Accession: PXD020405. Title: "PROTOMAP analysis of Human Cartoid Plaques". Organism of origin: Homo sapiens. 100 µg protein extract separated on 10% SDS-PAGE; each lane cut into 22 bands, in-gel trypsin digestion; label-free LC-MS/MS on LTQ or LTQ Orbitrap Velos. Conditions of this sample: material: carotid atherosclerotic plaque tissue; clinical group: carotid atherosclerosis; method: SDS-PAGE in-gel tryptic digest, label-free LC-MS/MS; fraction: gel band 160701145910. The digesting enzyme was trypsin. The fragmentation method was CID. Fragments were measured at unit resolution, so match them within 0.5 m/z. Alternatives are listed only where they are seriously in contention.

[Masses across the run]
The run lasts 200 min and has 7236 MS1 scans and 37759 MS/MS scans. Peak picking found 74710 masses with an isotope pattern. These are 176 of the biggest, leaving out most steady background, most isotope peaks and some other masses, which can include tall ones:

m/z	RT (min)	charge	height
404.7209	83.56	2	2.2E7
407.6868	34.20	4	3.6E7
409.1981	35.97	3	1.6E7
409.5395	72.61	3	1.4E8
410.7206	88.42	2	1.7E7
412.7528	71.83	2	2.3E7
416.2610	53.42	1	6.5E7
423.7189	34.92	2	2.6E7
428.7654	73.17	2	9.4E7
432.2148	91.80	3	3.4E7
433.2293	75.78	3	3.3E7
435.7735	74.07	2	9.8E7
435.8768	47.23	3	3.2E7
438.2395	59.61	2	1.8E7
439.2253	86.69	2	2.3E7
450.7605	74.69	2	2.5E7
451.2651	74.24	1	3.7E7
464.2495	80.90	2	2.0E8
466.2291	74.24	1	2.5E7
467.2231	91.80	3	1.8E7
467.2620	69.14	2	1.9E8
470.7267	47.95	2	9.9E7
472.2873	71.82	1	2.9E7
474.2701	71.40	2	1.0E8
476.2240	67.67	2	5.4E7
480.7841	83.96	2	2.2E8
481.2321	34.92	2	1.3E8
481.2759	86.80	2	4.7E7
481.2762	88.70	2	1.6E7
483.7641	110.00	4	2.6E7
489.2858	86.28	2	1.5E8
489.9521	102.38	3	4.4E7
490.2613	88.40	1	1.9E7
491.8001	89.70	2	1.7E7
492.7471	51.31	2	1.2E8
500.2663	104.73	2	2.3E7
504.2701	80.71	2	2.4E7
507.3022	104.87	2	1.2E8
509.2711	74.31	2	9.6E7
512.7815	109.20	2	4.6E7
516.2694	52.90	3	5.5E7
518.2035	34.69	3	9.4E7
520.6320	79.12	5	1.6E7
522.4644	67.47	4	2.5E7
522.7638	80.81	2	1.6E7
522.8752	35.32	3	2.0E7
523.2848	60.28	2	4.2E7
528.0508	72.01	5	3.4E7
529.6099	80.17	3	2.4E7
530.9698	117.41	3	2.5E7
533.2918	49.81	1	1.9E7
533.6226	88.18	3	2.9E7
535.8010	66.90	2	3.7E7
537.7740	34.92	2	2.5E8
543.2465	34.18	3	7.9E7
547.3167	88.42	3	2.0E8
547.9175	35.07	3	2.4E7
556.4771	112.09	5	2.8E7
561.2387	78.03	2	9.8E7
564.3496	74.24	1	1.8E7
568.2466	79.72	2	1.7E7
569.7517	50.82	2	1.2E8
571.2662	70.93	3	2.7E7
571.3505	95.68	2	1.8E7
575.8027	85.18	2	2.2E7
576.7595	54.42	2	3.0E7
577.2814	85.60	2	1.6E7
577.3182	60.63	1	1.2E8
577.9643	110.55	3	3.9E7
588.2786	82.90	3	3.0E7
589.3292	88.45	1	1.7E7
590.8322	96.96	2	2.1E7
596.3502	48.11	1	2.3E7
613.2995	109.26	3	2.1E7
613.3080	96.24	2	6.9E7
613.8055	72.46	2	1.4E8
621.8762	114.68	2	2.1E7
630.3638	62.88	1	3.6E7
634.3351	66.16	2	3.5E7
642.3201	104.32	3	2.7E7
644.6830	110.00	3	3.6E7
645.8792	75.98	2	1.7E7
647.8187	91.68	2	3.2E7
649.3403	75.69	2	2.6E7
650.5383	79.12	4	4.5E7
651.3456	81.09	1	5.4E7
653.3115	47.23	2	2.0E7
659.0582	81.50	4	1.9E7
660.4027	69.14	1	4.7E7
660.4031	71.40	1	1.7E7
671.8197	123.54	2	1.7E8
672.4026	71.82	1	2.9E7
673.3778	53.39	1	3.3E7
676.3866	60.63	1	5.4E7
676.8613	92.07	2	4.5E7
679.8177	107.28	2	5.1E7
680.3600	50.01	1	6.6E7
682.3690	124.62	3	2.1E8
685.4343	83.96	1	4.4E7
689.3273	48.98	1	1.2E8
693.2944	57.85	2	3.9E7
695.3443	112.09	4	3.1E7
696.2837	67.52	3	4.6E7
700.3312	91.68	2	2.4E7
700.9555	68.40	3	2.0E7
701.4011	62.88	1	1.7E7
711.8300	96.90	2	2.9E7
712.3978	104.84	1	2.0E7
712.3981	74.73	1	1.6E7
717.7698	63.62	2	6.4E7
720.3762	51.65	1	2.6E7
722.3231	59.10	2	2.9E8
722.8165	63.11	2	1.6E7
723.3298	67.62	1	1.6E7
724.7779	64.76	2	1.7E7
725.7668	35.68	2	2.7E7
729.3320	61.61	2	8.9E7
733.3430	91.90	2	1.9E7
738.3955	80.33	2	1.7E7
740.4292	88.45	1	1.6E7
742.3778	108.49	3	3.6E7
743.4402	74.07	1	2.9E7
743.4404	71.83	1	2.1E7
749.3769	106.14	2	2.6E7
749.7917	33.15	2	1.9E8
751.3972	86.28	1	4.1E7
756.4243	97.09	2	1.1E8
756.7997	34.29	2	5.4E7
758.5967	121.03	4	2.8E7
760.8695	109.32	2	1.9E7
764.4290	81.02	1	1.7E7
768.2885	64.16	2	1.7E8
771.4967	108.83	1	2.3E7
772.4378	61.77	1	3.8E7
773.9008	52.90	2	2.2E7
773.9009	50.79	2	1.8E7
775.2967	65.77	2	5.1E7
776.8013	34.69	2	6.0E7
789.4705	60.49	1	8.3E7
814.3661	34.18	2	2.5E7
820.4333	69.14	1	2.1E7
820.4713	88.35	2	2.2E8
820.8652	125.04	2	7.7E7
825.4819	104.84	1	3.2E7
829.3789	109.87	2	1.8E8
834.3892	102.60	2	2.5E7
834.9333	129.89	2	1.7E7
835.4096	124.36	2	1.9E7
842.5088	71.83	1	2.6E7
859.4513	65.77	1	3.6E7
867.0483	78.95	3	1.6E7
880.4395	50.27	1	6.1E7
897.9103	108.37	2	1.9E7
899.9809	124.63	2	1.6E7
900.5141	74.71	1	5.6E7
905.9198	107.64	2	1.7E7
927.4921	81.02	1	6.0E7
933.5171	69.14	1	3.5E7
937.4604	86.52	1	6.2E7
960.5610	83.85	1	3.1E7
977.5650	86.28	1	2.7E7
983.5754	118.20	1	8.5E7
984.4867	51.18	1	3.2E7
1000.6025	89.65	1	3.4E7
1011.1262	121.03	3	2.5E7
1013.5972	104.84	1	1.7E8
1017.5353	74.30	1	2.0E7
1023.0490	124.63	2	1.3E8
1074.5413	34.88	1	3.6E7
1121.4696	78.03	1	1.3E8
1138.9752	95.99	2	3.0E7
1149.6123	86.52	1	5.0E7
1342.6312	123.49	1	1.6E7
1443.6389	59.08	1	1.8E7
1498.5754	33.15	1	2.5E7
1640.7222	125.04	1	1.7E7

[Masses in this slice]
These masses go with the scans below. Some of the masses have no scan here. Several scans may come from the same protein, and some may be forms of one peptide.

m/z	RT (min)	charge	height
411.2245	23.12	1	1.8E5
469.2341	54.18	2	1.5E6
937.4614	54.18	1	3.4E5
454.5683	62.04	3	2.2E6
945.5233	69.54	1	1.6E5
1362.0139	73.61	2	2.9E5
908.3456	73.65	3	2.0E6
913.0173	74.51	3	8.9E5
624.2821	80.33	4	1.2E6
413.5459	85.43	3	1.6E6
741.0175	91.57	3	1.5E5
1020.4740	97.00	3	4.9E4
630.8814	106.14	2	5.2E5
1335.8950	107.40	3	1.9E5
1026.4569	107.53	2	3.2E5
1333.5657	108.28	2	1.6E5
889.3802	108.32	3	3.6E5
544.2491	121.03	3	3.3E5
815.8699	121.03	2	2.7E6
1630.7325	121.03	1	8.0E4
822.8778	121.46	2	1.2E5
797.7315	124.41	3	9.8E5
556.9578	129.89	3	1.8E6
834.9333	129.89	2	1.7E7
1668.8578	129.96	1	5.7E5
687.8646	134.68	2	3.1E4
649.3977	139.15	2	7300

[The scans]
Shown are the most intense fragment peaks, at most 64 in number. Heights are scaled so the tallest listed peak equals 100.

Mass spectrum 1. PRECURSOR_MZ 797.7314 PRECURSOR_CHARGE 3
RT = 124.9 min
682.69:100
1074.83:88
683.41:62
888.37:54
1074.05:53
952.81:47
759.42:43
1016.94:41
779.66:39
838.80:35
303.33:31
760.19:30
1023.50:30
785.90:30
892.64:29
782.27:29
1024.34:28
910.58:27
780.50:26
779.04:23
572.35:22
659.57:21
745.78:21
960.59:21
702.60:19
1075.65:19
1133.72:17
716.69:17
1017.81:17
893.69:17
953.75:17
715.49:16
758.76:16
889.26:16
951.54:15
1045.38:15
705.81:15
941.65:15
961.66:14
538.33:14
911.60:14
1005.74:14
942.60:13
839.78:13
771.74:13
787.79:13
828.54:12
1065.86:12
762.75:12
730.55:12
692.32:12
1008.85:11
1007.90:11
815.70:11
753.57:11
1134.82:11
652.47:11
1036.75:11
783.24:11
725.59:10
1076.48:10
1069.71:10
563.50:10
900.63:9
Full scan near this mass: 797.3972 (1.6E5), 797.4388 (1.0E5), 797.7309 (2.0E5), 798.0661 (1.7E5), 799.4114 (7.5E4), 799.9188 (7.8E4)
Putative IDs:
1. DKDQEVLLQTFLDDASPGDKR at M+1 0.55
2. DKDQEVLLQ[Deamidated]TFLDDASPGDKR 0.30
Fragment annotation for the first candidate:
  303.33 y2
  572.35 y5
  659.57 y6 or b11++
  715.49 b6
  725.59 y13++
  730.55 y7
  759.42 y20+++
  782.27 y14++
  828.54 b7
  838.80 y15++
  888.37 y16++
  941.65 b8
  952.81 y17++
  960.59 y9
  961.66 y9 isotope
  1016.94 y18++
  1069.71 b9
  1074.05 y19++

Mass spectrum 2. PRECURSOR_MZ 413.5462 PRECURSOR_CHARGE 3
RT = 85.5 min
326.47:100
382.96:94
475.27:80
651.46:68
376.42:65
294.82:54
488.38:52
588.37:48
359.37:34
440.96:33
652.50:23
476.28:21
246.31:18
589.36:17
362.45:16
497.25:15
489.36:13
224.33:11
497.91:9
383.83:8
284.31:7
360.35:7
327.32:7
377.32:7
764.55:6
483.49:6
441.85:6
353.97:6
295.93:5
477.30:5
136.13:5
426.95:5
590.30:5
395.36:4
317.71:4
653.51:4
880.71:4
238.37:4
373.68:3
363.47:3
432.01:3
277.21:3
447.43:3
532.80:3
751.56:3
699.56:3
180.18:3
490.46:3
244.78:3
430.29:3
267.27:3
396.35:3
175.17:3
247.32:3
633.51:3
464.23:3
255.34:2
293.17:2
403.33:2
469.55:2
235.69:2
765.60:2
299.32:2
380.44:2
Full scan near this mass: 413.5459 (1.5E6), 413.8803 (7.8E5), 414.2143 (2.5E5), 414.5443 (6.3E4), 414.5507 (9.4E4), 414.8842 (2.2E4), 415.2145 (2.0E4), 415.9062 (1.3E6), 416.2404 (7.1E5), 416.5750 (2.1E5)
Putative IDs:
1. ATADQ[Deamidated]YLIQSK 0.25
2. ATADQ[Deamidated]LYIQSK 0.10
Fragment annotation for the first candidate:
  238.37 y4++
  244.78 b5++
  294.82 y5++
  326.47 b6++
  359.37 b4
  360.35 b4 isotope
  362.45 y3
  363.47 y3 isotope
  376.42 y6++
  382.96 b7++
  440.96 y7++
  475.27 y4
  476.28 y4 isotope
  488.38 b5
  489.36 b5 isotope
  651.46 b6
  652.50 b6 isotope
  751.56 y6
  764.55 b7
  765.60 b7 isotope
  880.71 y7

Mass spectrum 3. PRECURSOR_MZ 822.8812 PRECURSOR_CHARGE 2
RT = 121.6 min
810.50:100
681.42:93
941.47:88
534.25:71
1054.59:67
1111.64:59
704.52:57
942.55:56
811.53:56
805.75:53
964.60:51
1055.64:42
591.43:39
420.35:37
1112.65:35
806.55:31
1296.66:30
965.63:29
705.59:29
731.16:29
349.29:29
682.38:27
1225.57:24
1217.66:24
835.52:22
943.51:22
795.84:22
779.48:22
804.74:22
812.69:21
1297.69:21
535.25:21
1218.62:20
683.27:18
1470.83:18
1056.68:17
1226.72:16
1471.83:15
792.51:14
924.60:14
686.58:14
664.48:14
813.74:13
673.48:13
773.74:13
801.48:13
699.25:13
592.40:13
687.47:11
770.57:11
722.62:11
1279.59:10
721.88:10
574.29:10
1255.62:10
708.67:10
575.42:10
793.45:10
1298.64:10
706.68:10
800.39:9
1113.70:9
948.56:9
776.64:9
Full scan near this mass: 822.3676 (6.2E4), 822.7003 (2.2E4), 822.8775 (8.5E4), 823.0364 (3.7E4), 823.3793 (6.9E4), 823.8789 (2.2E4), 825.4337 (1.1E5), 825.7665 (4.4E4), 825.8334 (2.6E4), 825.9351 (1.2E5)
Putative IDs:
1. ALDQYLMEFNAC[Propionamide]R 0.90
Fragment annotation:
  349.29 y2
  420.35 y3
  534.25 y4
  535.25 y4 isotope
  574.29 b5-NH3
  591.43 b5
  592.40 b5 isotope
  664.48 y5-NH3 or y10-H2O++
  673.48 y10++
  681.42 y5
  682.38 y5 isotope
  704.52 b6
  705.59 b6 isotope
  731.16 y11++
  810.50 y6
  811.53 y6 isotope
  835.52 b7
  941.47 y7
  942.55 y7 isotope
  964.60 b8
  965.63 b8 isotope
  1054.59 y8
  1055.64 y8 isotope
  1111.64 b9
  1112.65 b9 isotope
  1217.66 y9
  1218.62 y9 isotope
  1225.57 b10
  1226.72 b10 isotope
  1279.59 b11-NH3
  1296.66 b11
  1297.69 b11 isotope
  1470.83 b12
  1471.83 b12 isotope

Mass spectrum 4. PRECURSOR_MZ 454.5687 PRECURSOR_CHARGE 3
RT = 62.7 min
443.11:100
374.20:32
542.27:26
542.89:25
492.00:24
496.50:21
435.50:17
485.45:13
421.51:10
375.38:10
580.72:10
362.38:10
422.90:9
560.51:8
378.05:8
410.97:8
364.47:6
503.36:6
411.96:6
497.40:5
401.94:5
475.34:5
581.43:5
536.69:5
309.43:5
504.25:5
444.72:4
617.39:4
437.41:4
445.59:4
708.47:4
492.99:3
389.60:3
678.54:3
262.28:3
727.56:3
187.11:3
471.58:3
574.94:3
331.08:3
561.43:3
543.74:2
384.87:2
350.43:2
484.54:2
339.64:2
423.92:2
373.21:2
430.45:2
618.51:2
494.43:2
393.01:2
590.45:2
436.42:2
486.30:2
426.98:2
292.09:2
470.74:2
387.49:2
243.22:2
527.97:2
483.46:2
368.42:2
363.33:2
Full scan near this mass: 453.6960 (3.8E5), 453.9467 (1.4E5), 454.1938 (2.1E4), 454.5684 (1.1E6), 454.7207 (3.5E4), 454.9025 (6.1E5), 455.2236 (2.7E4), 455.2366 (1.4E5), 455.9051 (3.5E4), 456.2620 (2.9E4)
Putative IDs:
1. ELHLDHNQISR 0.90
2. LYPEGGQLLDEK 0.05
Fragment annotation for the first candidate:
  262.28 y2
  374.20 y9+++
  435.50 y7++
  485.45 b8-H2O++ or y4-H2O
  492.00 y8++
  503.36 y4
  560.51 y9++
  617.39 y5
  618.51 y5 isotope

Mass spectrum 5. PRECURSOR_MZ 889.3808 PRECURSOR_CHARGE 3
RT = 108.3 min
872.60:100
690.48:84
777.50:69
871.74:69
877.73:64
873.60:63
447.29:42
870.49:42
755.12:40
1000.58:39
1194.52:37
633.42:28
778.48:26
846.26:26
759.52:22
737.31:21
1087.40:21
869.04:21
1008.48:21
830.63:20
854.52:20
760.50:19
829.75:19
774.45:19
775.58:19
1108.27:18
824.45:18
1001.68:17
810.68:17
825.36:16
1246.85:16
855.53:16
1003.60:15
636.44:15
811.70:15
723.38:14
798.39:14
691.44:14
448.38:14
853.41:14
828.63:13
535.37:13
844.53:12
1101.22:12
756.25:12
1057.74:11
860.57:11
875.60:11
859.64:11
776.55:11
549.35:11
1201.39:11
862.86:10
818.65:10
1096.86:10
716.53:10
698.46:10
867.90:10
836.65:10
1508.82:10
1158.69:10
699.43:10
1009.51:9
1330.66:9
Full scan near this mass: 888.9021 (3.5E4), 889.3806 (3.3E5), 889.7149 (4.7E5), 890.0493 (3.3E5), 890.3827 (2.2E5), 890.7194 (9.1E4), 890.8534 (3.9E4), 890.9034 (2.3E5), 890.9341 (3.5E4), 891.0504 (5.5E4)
Putative IDs:
1. FGGTIC[Carbamidomethyl]SGDIWDQASC[Carbamidomethyl]SSSTTC[Propionamide]VR 0.35
Fragment annotation:
  549.35 y4
  636.44 b6
  723.38 b7
  737.31 y6
  755.12 b14++
  798.39 b15++
  824.45 y7
  829.75 y14++
  1008.48 b10
  1009.51 b10 isotope
  1158.69 y10
  1194.52 b11
  1246.85 b23++
  1508.82 b14

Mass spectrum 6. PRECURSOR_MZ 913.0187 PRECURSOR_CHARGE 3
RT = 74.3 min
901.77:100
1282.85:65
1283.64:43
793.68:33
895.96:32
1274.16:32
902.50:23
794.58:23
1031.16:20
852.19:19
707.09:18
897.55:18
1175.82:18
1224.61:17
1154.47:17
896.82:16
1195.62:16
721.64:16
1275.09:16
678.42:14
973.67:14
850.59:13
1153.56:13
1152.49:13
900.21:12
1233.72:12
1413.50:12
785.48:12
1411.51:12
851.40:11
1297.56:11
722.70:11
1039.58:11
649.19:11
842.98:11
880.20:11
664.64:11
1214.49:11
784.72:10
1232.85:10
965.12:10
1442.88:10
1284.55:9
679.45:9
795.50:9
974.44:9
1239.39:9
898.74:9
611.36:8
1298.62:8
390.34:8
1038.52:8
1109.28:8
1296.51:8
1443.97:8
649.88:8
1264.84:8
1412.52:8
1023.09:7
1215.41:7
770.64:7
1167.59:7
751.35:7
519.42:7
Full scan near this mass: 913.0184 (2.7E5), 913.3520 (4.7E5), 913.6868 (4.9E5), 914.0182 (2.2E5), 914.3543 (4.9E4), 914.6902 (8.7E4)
Putative IDs:
1. HLVC[Propionamide]NGDQDC[Carbamidomethyl]LDGSDEDDC[Carbamidomethyl]EDVR 0.35
Fragment annotation:
  519.42 y8++
  649.19 y11++
  678.42 y5
  721.64 b12++
  793.68 b14++
  842.98 y14++
  1152.49 y9
  1195.62 b10-H2O
  1232.85 b21++
  1239.39 y10
  1296.51 y11
  1411.51 y12
  1412.52 y12 isotope

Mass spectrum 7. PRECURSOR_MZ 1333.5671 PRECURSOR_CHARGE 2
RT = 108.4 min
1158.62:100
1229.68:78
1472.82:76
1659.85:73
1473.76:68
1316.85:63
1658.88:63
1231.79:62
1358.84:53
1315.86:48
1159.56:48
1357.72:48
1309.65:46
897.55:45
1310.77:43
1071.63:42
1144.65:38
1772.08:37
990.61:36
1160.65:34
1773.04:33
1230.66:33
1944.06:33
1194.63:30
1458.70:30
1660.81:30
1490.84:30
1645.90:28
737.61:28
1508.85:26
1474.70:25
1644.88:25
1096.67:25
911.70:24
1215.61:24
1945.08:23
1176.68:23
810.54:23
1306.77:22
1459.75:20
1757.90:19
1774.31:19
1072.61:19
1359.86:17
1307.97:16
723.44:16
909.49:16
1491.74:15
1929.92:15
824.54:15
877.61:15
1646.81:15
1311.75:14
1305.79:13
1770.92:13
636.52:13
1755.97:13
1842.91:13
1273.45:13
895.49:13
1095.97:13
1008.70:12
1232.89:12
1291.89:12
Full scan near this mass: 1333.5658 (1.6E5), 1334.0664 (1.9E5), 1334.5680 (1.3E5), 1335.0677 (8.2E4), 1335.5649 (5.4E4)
Putative IDs:
1. FGGTIC[Carbamidomethyl]SGDIWDQASC[Propionamide]SSSTTC[Carbamidomethyl]VR 0.90
Fragment annotation:
  636.52 y5 or b6
  723.44 b7 or y6
  810.54 y7
  877.61 b9-H2O or y15-H2O++
  895.49 b9
  897.55 y8
  990.61 b10-H2O
  1008.70 b10
  1071.63 y9
  1072.61 y9 isotope
  1158.62 y10
  1159.56 y10 isotope
  1176.68 b11-H2O
  1194.63 b11
  1229.68 y11
  1230.66 y11 isotope
  1231.79 y22++
  1309.65 b12
  1310.77 b12 isotope
  1357.72 y12
  1472.82 y13
  1473.76 y13 isotope
  1490.84 b14-H2O
  1508.85 b14
  1658.88 y14
  1659.85 y14 isotope
  1772.08 y15
  1773.04 y15 isotope
  1944.06 y17
  1945.08 y17 isotope

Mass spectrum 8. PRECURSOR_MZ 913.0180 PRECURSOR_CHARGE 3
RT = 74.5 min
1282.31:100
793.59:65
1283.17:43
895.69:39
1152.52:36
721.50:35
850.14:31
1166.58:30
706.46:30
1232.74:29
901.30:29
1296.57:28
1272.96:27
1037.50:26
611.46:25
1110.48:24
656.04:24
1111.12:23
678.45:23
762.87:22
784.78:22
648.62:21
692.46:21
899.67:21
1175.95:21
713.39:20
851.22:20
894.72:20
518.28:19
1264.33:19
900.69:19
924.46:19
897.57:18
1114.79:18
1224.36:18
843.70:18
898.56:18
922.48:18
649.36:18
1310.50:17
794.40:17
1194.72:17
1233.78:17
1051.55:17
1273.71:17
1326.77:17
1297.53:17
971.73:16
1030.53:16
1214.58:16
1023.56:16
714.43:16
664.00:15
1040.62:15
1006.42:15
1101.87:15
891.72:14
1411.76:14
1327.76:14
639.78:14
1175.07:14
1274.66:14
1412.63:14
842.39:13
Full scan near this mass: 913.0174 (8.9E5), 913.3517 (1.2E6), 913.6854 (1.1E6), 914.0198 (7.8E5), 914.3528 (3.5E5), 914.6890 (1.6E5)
Putative IDs:
1. HLVC[Carbamidomethyl]NGDQDC[Propionamide]LDGSDEDDC[Carbamidomethyl]EDVR 0.80
Fragment annotation:
  518.28 y4
  664.00 b11++
  678.45 y5
  706.46 y12++
  721.50 b12++
  762.87 y13++
  793.59 b14++
  850.14 y14++
  924.46 b8
  971.73 y16++
  1030.53 b18++
  1037.50 y8
  1110.48 b19++
  1114.79 y19++
  1152.52 y9
  1175.07 b20++
  1194.72 y20++
  1232.74 b21++
  1282.31 b22++
  1296.57 y11
  1297.53 y11 isotope

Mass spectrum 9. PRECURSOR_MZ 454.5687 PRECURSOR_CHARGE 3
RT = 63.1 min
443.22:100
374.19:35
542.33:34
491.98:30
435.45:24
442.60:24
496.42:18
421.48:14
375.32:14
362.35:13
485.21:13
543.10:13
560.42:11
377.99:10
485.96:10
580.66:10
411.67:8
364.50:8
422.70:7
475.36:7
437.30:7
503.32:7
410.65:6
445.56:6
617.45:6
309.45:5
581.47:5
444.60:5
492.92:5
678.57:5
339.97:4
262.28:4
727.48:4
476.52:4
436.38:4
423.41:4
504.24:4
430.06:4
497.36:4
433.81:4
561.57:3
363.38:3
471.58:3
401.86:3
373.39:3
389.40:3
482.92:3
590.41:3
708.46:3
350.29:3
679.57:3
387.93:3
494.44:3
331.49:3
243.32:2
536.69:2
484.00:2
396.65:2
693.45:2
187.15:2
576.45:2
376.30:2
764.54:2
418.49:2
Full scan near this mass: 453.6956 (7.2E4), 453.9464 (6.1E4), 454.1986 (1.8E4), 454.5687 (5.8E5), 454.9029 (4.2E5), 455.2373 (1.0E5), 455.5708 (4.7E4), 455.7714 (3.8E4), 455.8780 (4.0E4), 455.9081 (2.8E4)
The same precursor as scan 4 and at about the same time. The peaks in common include that scan's y2, y4, y5, y7++, y8++, y9++ and y9+++.
Putative IDs:
1. ELHLDHNQISR 0.90
2. LYPEGGQLLDEK 0.05
Fragment annotation for the first candidate:
  262.28 y2
  374.19 y9+++
  377.99 y6++
  411.67 y10+++
  421.48 b7-H2O++
  435.45 y7++
  485.21 b8-H2O++ or y4-H2O
  491.98 y8++
  503.32 y4
  560.42 y9++
  617.45 y5

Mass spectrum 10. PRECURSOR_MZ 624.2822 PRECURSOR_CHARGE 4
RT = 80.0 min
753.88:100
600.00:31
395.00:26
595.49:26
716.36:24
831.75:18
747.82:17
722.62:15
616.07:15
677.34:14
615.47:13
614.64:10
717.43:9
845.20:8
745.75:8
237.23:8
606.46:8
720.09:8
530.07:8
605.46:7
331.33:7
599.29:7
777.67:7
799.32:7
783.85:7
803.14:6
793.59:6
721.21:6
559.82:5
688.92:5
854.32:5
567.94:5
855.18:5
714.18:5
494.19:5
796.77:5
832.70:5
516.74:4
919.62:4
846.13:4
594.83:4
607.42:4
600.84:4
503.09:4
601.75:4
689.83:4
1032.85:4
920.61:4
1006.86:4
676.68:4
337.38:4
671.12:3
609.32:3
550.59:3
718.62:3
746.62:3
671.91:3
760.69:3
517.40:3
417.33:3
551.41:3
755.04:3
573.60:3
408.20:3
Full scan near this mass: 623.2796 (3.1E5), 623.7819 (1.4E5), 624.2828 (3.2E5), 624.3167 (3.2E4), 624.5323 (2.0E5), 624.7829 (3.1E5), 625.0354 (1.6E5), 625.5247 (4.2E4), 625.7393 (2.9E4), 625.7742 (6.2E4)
Putative IDs: no reliable match

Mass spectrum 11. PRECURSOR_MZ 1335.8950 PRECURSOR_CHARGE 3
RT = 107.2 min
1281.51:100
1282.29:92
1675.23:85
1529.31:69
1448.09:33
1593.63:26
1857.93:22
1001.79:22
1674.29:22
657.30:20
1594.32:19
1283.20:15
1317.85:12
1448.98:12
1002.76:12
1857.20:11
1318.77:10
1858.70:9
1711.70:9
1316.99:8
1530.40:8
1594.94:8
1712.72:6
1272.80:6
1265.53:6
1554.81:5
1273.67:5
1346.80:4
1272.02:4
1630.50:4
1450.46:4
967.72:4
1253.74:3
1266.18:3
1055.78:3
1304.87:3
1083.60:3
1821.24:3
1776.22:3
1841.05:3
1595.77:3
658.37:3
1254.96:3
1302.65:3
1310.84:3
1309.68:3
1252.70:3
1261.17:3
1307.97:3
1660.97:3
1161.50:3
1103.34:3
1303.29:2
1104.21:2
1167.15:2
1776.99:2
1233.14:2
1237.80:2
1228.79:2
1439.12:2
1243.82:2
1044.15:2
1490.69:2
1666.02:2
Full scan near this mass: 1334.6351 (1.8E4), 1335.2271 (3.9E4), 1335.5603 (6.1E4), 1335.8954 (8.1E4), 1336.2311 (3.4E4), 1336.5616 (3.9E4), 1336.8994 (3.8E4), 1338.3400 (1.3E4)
Putative IDs:
1. FGGTIC[Carbamidomethyl]SGDIWDQASC[Carbamidomethyl]SSSTTC[Carbamidomethyl]VRQAQC[Carbamidomethyl]GQDFQC[Carbamidomethyl]K at M+3 0.40
Fragment annotation:
  1281.51 a12
  1309.68 b12
  1310.84 b12 isotope
  1317.85 b24++
  1490.69 b14-H2O
  1554.81 y26++
  1675.23 y29-H2O++

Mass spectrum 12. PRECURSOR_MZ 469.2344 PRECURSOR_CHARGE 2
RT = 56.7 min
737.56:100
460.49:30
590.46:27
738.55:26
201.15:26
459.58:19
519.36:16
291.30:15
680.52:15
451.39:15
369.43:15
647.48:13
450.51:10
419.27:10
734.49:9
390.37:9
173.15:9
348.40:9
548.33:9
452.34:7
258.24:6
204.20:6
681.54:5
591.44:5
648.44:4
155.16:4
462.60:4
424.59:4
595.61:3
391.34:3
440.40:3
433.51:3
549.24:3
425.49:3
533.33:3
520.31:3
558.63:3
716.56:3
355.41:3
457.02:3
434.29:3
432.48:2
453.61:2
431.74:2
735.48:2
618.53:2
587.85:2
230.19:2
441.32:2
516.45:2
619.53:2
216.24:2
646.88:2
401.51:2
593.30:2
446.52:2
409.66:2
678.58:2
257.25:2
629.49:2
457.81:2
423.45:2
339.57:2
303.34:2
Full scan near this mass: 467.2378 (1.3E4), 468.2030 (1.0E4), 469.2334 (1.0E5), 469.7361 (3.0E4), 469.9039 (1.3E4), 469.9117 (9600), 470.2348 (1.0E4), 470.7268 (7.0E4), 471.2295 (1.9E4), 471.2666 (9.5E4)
Putative IDs:
1. SMTVEVSGK 0.99
Fragment annotation:
  201.15 b2-H2O
  204.20 y2
  291.30 y3
  390.37 y4
  419.27 b4
  460.49 prec-H2O++
  519.36 y5
  548.33 b5
  549.24 b5 isotope
  618.53 y6
  647.48 b6
  648.44 b6 isotope
  734.49 b7
  735.48 b7 isotope

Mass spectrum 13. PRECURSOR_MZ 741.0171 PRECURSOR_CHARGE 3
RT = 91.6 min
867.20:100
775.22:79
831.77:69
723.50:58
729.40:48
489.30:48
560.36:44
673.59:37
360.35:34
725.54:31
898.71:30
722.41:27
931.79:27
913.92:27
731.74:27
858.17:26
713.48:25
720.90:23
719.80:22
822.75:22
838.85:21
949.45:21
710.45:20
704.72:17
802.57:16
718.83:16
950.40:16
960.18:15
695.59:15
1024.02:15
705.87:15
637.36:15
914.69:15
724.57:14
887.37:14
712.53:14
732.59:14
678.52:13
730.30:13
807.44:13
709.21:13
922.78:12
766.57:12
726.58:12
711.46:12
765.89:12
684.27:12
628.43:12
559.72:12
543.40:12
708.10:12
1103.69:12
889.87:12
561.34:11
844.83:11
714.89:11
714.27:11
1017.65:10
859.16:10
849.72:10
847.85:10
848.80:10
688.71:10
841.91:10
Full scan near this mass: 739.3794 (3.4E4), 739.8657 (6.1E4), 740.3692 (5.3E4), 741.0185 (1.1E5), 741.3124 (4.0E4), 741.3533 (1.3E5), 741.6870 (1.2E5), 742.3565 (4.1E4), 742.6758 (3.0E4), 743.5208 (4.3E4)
Putative IDs:
1. QPTVTSVC[Carbamidomethyl]SE[Methyl]TSQELAEGQR 0.75
Fragment annotation:
  360.35 y3
  489.30 y4
  543.40 y5-NH3 or b10-H2O++
  560.36 y5
  561.34 y5 isotope
  673.59 y6
  710.45 b13++
  713.48 b7
  775.22 b14++
  802.57 y7
  831.77 b15++
  858.17 b16-H2O++
  867.20 b16++
  898.71 y16++
  931.79 b17++
  960.18 b18++
  1017.65 y9
  1024.02 b19++
  1103.69 b10

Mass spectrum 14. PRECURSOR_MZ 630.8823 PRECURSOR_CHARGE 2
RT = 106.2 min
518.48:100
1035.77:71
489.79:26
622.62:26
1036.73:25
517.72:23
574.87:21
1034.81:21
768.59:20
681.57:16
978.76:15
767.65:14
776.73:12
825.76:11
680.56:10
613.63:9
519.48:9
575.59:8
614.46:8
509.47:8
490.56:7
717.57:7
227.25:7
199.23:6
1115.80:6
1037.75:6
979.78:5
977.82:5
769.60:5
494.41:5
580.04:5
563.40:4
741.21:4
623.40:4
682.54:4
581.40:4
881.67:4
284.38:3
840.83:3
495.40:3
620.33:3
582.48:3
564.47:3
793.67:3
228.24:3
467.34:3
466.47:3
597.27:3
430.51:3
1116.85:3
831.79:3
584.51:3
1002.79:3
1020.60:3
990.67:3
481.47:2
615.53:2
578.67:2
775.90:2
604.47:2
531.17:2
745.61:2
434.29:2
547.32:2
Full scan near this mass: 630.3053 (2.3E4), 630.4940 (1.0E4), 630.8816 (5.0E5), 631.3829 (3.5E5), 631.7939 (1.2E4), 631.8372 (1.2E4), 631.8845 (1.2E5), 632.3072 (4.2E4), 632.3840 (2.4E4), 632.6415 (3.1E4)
Putative IDs:
1. ILGPLSYSK[Acetyl]IK 0.80
2. ILGPLSYSKIK[Acetyl] 0.10
Fragment annotation for the first candidate:
  284.38 b3
  430.51 y3
  489.79 y8++
  680.56 y5
  767.65 y6
  831.79 b8
  977.82 y8
  1034.81 y9

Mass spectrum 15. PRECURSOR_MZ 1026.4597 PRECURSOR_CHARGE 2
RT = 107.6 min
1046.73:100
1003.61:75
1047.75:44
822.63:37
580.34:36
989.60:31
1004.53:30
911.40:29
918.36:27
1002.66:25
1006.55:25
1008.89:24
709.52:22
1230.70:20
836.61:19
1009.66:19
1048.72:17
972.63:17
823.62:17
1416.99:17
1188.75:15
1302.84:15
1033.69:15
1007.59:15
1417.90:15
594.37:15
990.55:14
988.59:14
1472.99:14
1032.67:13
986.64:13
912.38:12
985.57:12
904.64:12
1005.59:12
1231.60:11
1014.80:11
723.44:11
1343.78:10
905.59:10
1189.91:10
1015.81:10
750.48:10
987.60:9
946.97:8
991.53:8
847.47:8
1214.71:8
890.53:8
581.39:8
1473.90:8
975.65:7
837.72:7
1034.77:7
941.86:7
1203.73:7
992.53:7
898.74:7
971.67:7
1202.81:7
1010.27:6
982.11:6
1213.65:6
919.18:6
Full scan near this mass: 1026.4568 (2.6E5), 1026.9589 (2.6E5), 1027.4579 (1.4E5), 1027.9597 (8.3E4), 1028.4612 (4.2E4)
Putative IDs:
1. C[Propionamide]GPC[Carbamidomethyl]FNNGVPILEGTSC[Carbamidomethyl]R 0.40
Fragment annotation:
  580.34 y5
  581.39 y5 isotope
  709.52 y6
  750.48 b6
  822.63 y7
  823.62 y7 isotope
  836.61 a7
  847.47 b7-NH3
  904.64 b8-NH3
  911.40 y16++
  1002.66 b9-H2O
  1003.61 b9-NH3
  1004.53 b9-NH3 isotope
  1032.67 y9
  1188.75 y11
  1189.91 y11 isotope
  1202.81 a11
  1213.65 b11-NH3
  1230.70 b11
  1231.60 b11 isotope
  1302.84 y12
  1343.78 b12
  1416.99 y13
  1417.90 y13 isotope
  1472.99 b13
  1473.90 b13 isotope

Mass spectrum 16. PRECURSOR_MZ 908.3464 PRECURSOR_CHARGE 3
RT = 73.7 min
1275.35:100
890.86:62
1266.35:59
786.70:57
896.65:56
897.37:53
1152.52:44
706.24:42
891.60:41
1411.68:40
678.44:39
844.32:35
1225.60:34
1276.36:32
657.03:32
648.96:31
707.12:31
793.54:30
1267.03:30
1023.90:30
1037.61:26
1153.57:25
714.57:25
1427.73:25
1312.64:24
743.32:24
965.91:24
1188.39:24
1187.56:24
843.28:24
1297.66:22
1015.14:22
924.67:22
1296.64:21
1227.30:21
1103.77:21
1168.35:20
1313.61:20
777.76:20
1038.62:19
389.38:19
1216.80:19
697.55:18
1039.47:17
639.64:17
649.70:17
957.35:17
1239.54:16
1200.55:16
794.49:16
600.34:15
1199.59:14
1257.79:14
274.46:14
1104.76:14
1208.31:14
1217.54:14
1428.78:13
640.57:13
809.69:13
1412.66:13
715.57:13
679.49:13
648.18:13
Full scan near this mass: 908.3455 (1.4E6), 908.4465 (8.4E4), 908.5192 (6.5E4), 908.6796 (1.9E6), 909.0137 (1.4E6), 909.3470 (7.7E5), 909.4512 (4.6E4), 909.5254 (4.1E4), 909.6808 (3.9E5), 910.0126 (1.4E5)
Putative IDs:
1. HLVC[Carbamidomethyl]NGDQDC[Carbamidomethyl]LDGSDEDDC[Carbamidomethyl]EDVR 0.99
Fragment annotation:
  274.46 y2
  389.38 y3
  600.34 b10++
  648.96 y11++
  657.03 b11++
  678.44 y5
  679.49 y5 isotope
  697.55 y12-H2O++
  706.24 y12++
  714.57 b12++
  786.70 b14++
  793.54 y6
  794.49 y6 isotope
  843.28 y14++
  844.32 b15++
  924.67 b8
  965.91 b17++
  1037.61 y8
  1038.62 y8 isotope
  1103.77 b19++
  1152.52 y9
  1153.57 y9 isotope
  1168.35 b20++
  1187.56 y20++
  1199.59 b10
  1216.80 b21-H2O++
  1225.60 b21++
  1239.54 y10
  1275.35 b22++
  1296.64 y11
  1312.64 b11
  1313.61 b11 isotope
  1411.68 y12
  1412.66 y12 isotope
  1427.73 b12
  1428.78 b12 isotope

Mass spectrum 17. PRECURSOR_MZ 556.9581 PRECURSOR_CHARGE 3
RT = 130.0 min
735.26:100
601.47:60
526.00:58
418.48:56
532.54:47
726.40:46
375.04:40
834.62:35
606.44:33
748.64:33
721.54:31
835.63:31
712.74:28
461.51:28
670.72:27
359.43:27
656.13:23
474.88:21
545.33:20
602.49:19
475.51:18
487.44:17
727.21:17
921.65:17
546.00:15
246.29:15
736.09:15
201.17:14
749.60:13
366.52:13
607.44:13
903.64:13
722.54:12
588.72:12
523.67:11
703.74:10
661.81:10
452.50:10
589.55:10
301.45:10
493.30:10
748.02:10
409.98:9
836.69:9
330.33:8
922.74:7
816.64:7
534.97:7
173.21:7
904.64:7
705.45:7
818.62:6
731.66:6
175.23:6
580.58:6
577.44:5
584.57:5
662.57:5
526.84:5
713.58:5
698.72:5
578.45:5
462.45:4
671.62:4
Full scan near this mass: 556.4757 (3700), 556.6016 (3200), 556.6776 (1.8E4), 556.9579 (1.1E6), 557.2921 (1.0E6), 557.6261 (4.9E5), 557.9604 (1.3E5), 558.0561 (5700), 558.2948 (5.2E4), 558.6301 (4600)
Putative IDs:
1. SLEYLDLSFNQIAR 0.99
Fragment annotation:
  173.21 a2
  175.23 y1
  201.17 b2
  246.29 y2
  301.45 y5++
  330.33 b3
  359.43 y3
  375.04 y6++
  418.48 y7++
  452.50 b8-H2O++
  461.51 b8++
  474.88 y8++
  487.44 y4
  493.30 b4
  526.00 b9-H2O++
  532.54 y9++
  534.97 b9++
  584.57 y5-NH3
  601.47 y5
  602.49 y5 isotope
  606.44 b5
  607.44 b5 isotope
  656.13 b11++
  670.72 y11++
  703.74 b12-H2O++
  712.74 b12++
  721.54 b6
  722.54 b6 isotope
  735.26 y12++
  748.02 b13++
  748.64 y6
  749.60 y6 isotope
  816.64 b7-H2O
  818.62 y7-NH3
  834.62 b7
  903.64 b8-H2O
  904.64 b8-H2O isotope
  921.65 b8
  922.74 b8 isotope

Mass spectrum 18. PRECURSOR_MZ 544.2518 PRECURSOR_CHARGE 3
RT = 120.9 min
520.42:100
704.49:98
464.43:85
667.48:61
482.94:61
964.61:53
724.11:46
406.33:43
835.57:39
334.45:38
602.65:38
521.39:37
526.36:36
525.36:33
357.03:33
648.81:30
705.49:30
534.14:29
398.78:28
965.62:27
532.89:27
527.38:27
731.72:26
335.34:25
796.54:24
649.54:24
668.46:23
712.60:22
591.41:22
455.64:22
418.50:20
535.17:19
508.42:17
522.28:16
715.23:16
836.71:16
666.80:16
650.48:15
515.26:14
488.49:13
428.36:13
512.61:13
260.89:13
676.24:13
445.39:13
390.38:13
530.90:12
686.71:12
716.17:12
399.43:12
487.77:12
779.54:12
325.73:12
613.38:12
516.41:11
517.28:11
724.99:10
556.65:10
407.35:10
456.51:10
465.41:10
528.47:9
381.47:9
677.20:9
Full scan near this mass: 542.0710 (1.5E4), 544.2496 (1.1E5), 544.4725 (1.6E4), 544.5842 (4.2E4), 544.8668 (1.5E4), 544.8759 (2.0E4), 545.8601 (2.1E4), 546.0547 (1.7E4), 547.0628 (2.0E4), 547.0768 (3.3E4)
Compared with scan 3, the neutral mass is about 14.01 Da lighter. Recurring here: that scan's b5, b6, b7 and b8. Shifted by that mass: that scan's y2 to 335.34, y3 to 406.33, y4 to 520.42, y5 to 667.48, y6 to 796.54.
Putative IDs:
1. ALDQYLMEFNAC[Carbamidomethyl]R 0.99
Fragment annotation:
  260.89 y4++
  334.45 y5++
  335.34 y2
  398.78 y6++
  406.33 y3
  407.35 y3 isotope
  418.50 b7++
  428.36 b4
  464.43 y7++
  482.94 b8++
  520.42 y4
  521.39 y4 isotope
  556.65 b9++
  591.41 b5
  602.65 y9++
  613.38 b10++
  648.81 b11++
  667.48 y5
  668.46 y5 isotope
  704.49 b6
  705.49 b6 isotope
  724.11 y11++
  796.54 y6
  835.57 b7
  836.71 b7 isotope
  964.61 b8
  965.62 b8 isotope

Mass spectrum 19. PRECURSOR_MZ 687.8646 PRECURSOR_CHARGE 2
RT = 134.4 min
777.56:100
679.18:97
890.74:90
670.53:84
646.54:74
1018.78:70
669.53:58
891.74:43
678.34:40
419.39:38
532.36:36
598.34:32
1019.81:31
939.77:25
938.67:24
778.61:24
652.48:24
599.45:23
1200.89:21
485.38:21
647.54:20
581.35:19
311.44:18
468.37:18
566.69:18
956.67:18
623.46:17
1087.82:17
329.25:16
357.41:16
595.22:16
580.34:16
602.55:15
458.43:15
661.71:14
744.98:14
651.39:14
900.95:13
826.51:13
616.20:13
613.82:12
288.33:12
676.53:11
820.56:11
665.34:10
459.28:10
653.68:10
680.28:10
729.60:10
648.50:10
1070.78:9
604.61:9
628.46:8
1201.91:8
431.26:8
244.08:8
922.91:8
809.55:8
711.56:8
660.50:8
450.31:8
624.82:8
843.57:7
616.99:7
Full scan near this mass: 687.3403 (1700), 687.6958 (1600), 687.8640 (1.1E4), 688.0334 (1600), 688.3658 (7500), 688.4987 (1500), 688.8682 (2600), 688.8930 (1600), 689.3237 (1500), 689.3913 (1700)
Putative IDs:
1. GEGLQLMNLMLR 0.99
Fragment annotation:
  244.08 b3
  288.33 y2
  329.25 a4
  357.41 b4
  419.39 y3
  468.37 b5-NH3
  485.38 b5
  532.36 y4
  566.69 y9++
  580.34 b6-H2O
  581.35 b6-NH3
  595.22 y10++
  598.34 b6
  628.46 y5-H2O
  646.54 y5
  647.54 y5 isotope
  679.18 prec-H2O++
  711.56 b7-H2O
  729.60 b7
  777.56 y6
  778.61 y6 isotope
  826.51 b8-NH3
  843.57 b8
  890.74 y7
  891.74 y7 isotope
  938.67 b9-H2O
  956.67 b9
  1018.78 y8
  1019.81 y8 isotope
  1087.82 b10
  1200.89 b11
  1201.91 b11 isotope

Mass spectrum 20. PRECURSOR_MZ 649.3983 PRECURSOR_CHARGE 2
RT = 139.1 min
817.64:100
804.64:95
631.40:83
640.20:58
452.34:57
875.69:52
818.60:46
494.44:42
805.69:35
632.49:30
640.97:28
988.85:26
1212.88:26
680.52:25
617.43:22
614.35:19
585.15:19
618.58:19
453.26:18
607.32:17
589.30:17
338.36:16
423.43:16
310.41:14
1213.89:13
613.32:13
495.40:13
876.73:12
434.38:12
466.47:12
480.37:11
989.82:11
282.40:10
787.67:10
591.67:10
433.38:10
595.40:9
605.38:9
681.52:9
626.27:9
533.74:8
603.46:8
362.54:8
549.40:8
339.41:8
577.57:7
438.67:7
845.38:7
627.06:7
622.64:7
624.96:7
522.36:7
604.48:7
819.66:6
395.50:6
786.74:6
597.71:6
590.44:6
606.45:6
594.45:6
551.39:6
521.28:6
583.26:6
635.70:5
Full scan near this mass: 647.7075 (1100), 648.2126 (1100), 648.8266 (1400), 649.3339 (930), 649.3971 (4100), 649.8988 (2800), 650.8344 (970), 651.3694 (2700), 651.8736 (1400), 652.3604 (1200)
Putative IDs:
1. LHSRPRKLYK 0.80
Fragment annotation:
  310.41 y2 or a3
  338.36 b3
  423.43 y3
  466.47 a4
  494.44 b4
  495.40 b4 isotope
  551.39 y4
  640.20 prec-H2O++
  786.74 y6-H2O
  787.67 y6-NH3
  804.64 y6
  805.69 y6 isotope
  875.69 b7
  876.73 b7 isotope
  988.85 b8
  989.82 b8 isotope

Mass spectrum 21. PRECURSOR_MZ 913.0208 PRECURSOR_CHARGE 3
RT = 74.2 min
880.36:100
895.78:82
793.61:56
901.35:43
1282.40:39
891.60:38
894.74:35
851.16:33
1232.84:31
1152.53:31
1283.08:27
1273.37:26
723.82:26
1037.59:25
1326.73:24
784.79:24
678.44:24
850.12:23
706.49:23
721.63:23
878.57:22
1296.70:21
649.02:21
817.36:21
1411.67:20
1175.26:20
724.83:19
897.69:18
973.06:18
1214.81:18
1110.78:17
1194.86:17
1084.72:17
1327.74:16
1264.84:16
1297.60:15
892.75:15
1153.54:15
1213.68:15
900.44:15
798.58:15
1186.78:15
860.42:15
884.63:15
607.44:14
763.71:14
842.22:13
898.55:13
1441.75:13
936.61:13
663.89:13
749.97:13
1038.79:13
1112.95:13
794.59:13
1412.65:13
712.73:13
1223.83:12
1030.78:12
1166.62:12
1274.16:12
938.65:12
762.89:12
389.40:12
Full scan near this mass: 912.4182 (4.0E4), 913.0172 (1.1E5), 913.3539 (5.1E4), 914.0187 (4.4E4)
Against scan 16, the neutral mass is about 14.02 Da heavier. Shared peaks include scan 16's y3, y5, y8, y9, y11, y11++, y12 and y12++. Shifted by that mass, divided by the ion's charge: that scan's b8 to 938.65, b10 to 1213.68, b10++ to 607.44, b11 to 1326.73, b11++ to 663.89.
Putative IDs:
1. HLVC[Propionamide]NGDQDC[Carbamidomethyl]LDGSDEDDC[Carbamidomethyl]EDVR 0.65
Fragment annotation:
  389.40 y3
  607.44 b10++
  649.02 y11++
  663.89 b11++
  678.44 y5
  706.49 y12++
  721.63 b12++
  749.97 b13++
  762.89 y13++
  793.61 b14++ or y6
  851.16 b15++
  900.44 y15++
  938.65 b8
  973.06 b17++
  1030.78 b18++
  1037.59 y8
  1038.79 y8 isotope
  1110.78 b19++
  1152.53 y9
  1153.54 y9 isotope
  1175.26 b20++
  1194.86 y20++
  1213.68 b10
  1232.84 b21++
  1282.40 b22++
  1296.70 y11
  1297.60 y11 isotope
  1326.73 b11
  1327.74 b11 isotope
  1411.67 y12
  1412.65 y12 isotope
  1441.75 b12

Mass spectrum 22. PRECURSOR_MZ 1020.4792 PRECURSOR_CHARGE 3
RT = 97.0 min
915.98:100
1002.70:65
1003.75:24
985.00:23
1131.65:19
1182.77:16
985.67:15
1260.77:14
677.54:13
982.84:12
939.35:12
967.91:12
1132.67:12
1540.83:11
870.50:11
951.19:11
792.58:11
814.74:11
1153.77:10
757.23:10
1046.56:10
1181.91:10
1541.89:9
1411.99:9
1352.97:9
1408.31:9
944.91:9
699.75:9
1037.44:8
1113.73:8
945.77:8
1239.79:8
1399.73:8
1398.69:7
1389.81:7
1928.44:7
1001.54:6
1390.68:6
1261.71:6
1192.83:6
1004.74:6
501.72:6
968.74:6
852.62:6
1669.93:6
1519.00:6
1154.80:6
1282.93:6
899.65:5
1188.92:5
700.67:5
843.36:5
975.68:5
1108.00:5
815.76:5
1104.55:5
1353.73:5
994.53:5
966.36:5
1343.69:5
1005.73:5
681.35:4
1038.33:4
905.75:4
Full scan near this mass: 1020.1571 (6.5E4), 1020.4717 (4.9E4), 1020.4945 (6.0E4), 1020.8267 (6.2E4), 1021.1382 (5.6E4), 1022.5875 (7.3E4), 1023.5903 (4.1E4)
Putative IDs:
1. LLQIIDRDGEEEEEEEEPLDESSVKK at M+1 0.50
2. LLQ[Deamidated]IIDRDGEEEEEEEEPLDESSVKK 0.20
3. LLQIIDR[Deamidated]DGEEEEEEEEPLDESSVKK 0.10
Fragment annotation for the first candidate:
  677.54 y6
  792.58 y7
  852.62 b7
  905.75 y8
  982.84 y25+++
  985.67 y9-NH3
  1002.70 y9
  1003.75 y9 isotope
  1046.56 y18++
  1113.73 y10-H2O
  1131.65 y10
  1132.67 y10 isotope
  1153.77 b10
  1154.80 b10 isotope
  1181.91 y20++
  1239.79 y21++
  1260.77 y11
  1261.71 y11 isotope
  1282.93 b11
  1352.97 y23++
  1389.81 y12
  1390.68 y12 isotope
  1411.99 b12
  1519.00 y13
  1540.83 b13
  1541.89 b13 isotope
  1669.93 b14

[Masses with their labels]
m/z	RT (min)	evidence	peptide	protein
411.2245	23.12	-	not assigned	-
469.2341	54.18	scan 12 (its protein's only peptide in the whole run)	SMTVEVSGK	PSG1 (rests on one peptide)
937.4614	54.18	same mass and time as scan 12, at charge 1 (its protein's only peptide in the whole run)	SMTVEVSGK	PSG1 (rests on one peptide)
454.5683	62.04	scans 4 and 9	ELHLDHNQISR	FMOD
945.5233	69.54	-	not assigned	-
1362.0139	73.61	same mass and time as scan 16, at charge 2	HLVC[Carbamidomethyl]NGDQDC[Carbamidomethyl]LDGSDEDDC[Carbamidomethyl]EDVR	C8A
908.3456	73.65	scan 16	HLVC[Carbamidomethyl]NGDQDC[Carbamidomethyl]LDGSDEDDC[Carbamidomethyl]EDVR	C8A
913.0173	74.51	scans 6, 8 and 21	HLVC[Carbamidomethyl]NGDQDC[Propionamide]LDGSDEDDC[Carbamidomethyl]EDVR (uncertain)	C8A, if the peptide is right
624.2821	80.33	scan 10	not assigned	-
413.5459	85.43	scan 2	ATADQ[Deamidated]YLIQSK (only a guess)	-
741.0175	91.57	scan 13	QPTVTSVC[Carbamidomethyl]SE[Methyl]TSQELAEGQR (uncertain)	PDLIM5, if the peptide is right
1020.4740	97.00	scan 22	LLQIIDRDGEEEEEEEEPLDESSVKK at M+1 (uncertain)	CTNNBL1, if the peptide is right
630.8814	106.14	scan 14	ILGPLSYSK[Acetyl]IK (site uncertain)	LUM
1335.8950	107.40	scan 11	FGGTIC[Carbamidomethyl]SGDIWDQASC[Carbamidomethyl]SSSTTC[Carbamidomethyl]VRQAQC[Carbamidomethyl]GQDFQC[Carbamidomethyl]K at M+3 (only a guess)	C8A, if the peptide is right
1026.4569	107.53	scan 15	C[Propionamide]GPC[Carbamidomethyl]FNNGVPILEGTSC[Carbamidomethyl]R (only a guess)	C8A, if the peptide is right
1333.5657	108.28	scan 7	FGGTIC[Carbamidomethyl]SGDIWDQASC[Propionamide]SSSTTC[Carbamidomethyl]VR	C8A
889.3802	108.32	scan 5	FGGTIC[Carbamidomethyl]SGDIWDQASC[Carbamidomethyl]SSSTTC[Propionamide]VR (only a guess)	C8A, if the peptide is right
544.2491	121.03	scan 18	ALDQYLMEFNAC[Carbamidomethyl]R	C8A
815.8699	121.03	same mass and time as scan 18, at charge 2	ALDQYLMEFNAC[Carbamidomethyl]R	C8A
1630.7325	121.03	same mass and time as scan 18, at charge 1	ALDQYLMEFNAC[Carbamidomethyl]R	C8A
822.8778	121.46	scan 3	ALDQYLMEFNAC[Propionamide]R	C8A
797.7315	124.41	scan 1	DKDQEVLLQTFLDDASPGDKR at M+1 (modification uncertain)	APOB
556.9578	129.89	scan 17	SLEYLDLSFNQIAR	LUM
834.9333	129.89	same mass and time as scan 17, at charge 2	SLEYLDLSFNQIAR	LUM
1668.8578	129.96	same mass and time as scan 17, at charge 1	SLEYLDLSFNQIAR	LUM
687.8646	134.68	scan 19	GEGLQLMNLMLR	CTNNBL1
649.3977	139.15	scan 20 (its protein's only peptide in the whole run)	LHSRPRKLYK (uncertain)	BTBD10, if the peptide is right (rests on one peptide)

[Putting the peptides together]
- Scans 3, 7, 16 and 18: 3 peptides of Complement component C8 alpha chain (C8A, P07357). These scans cover residues 69-92, 112-134 and 486-498 of its 584 residues. Scans 5, 6, 8, 11, 15 and 21 may belong here too.
- Scans 14 and 17: 2 peptides of Lumican (LUM, P51884). These scans cover residues 185-198 and 297-307 of its 338 residues.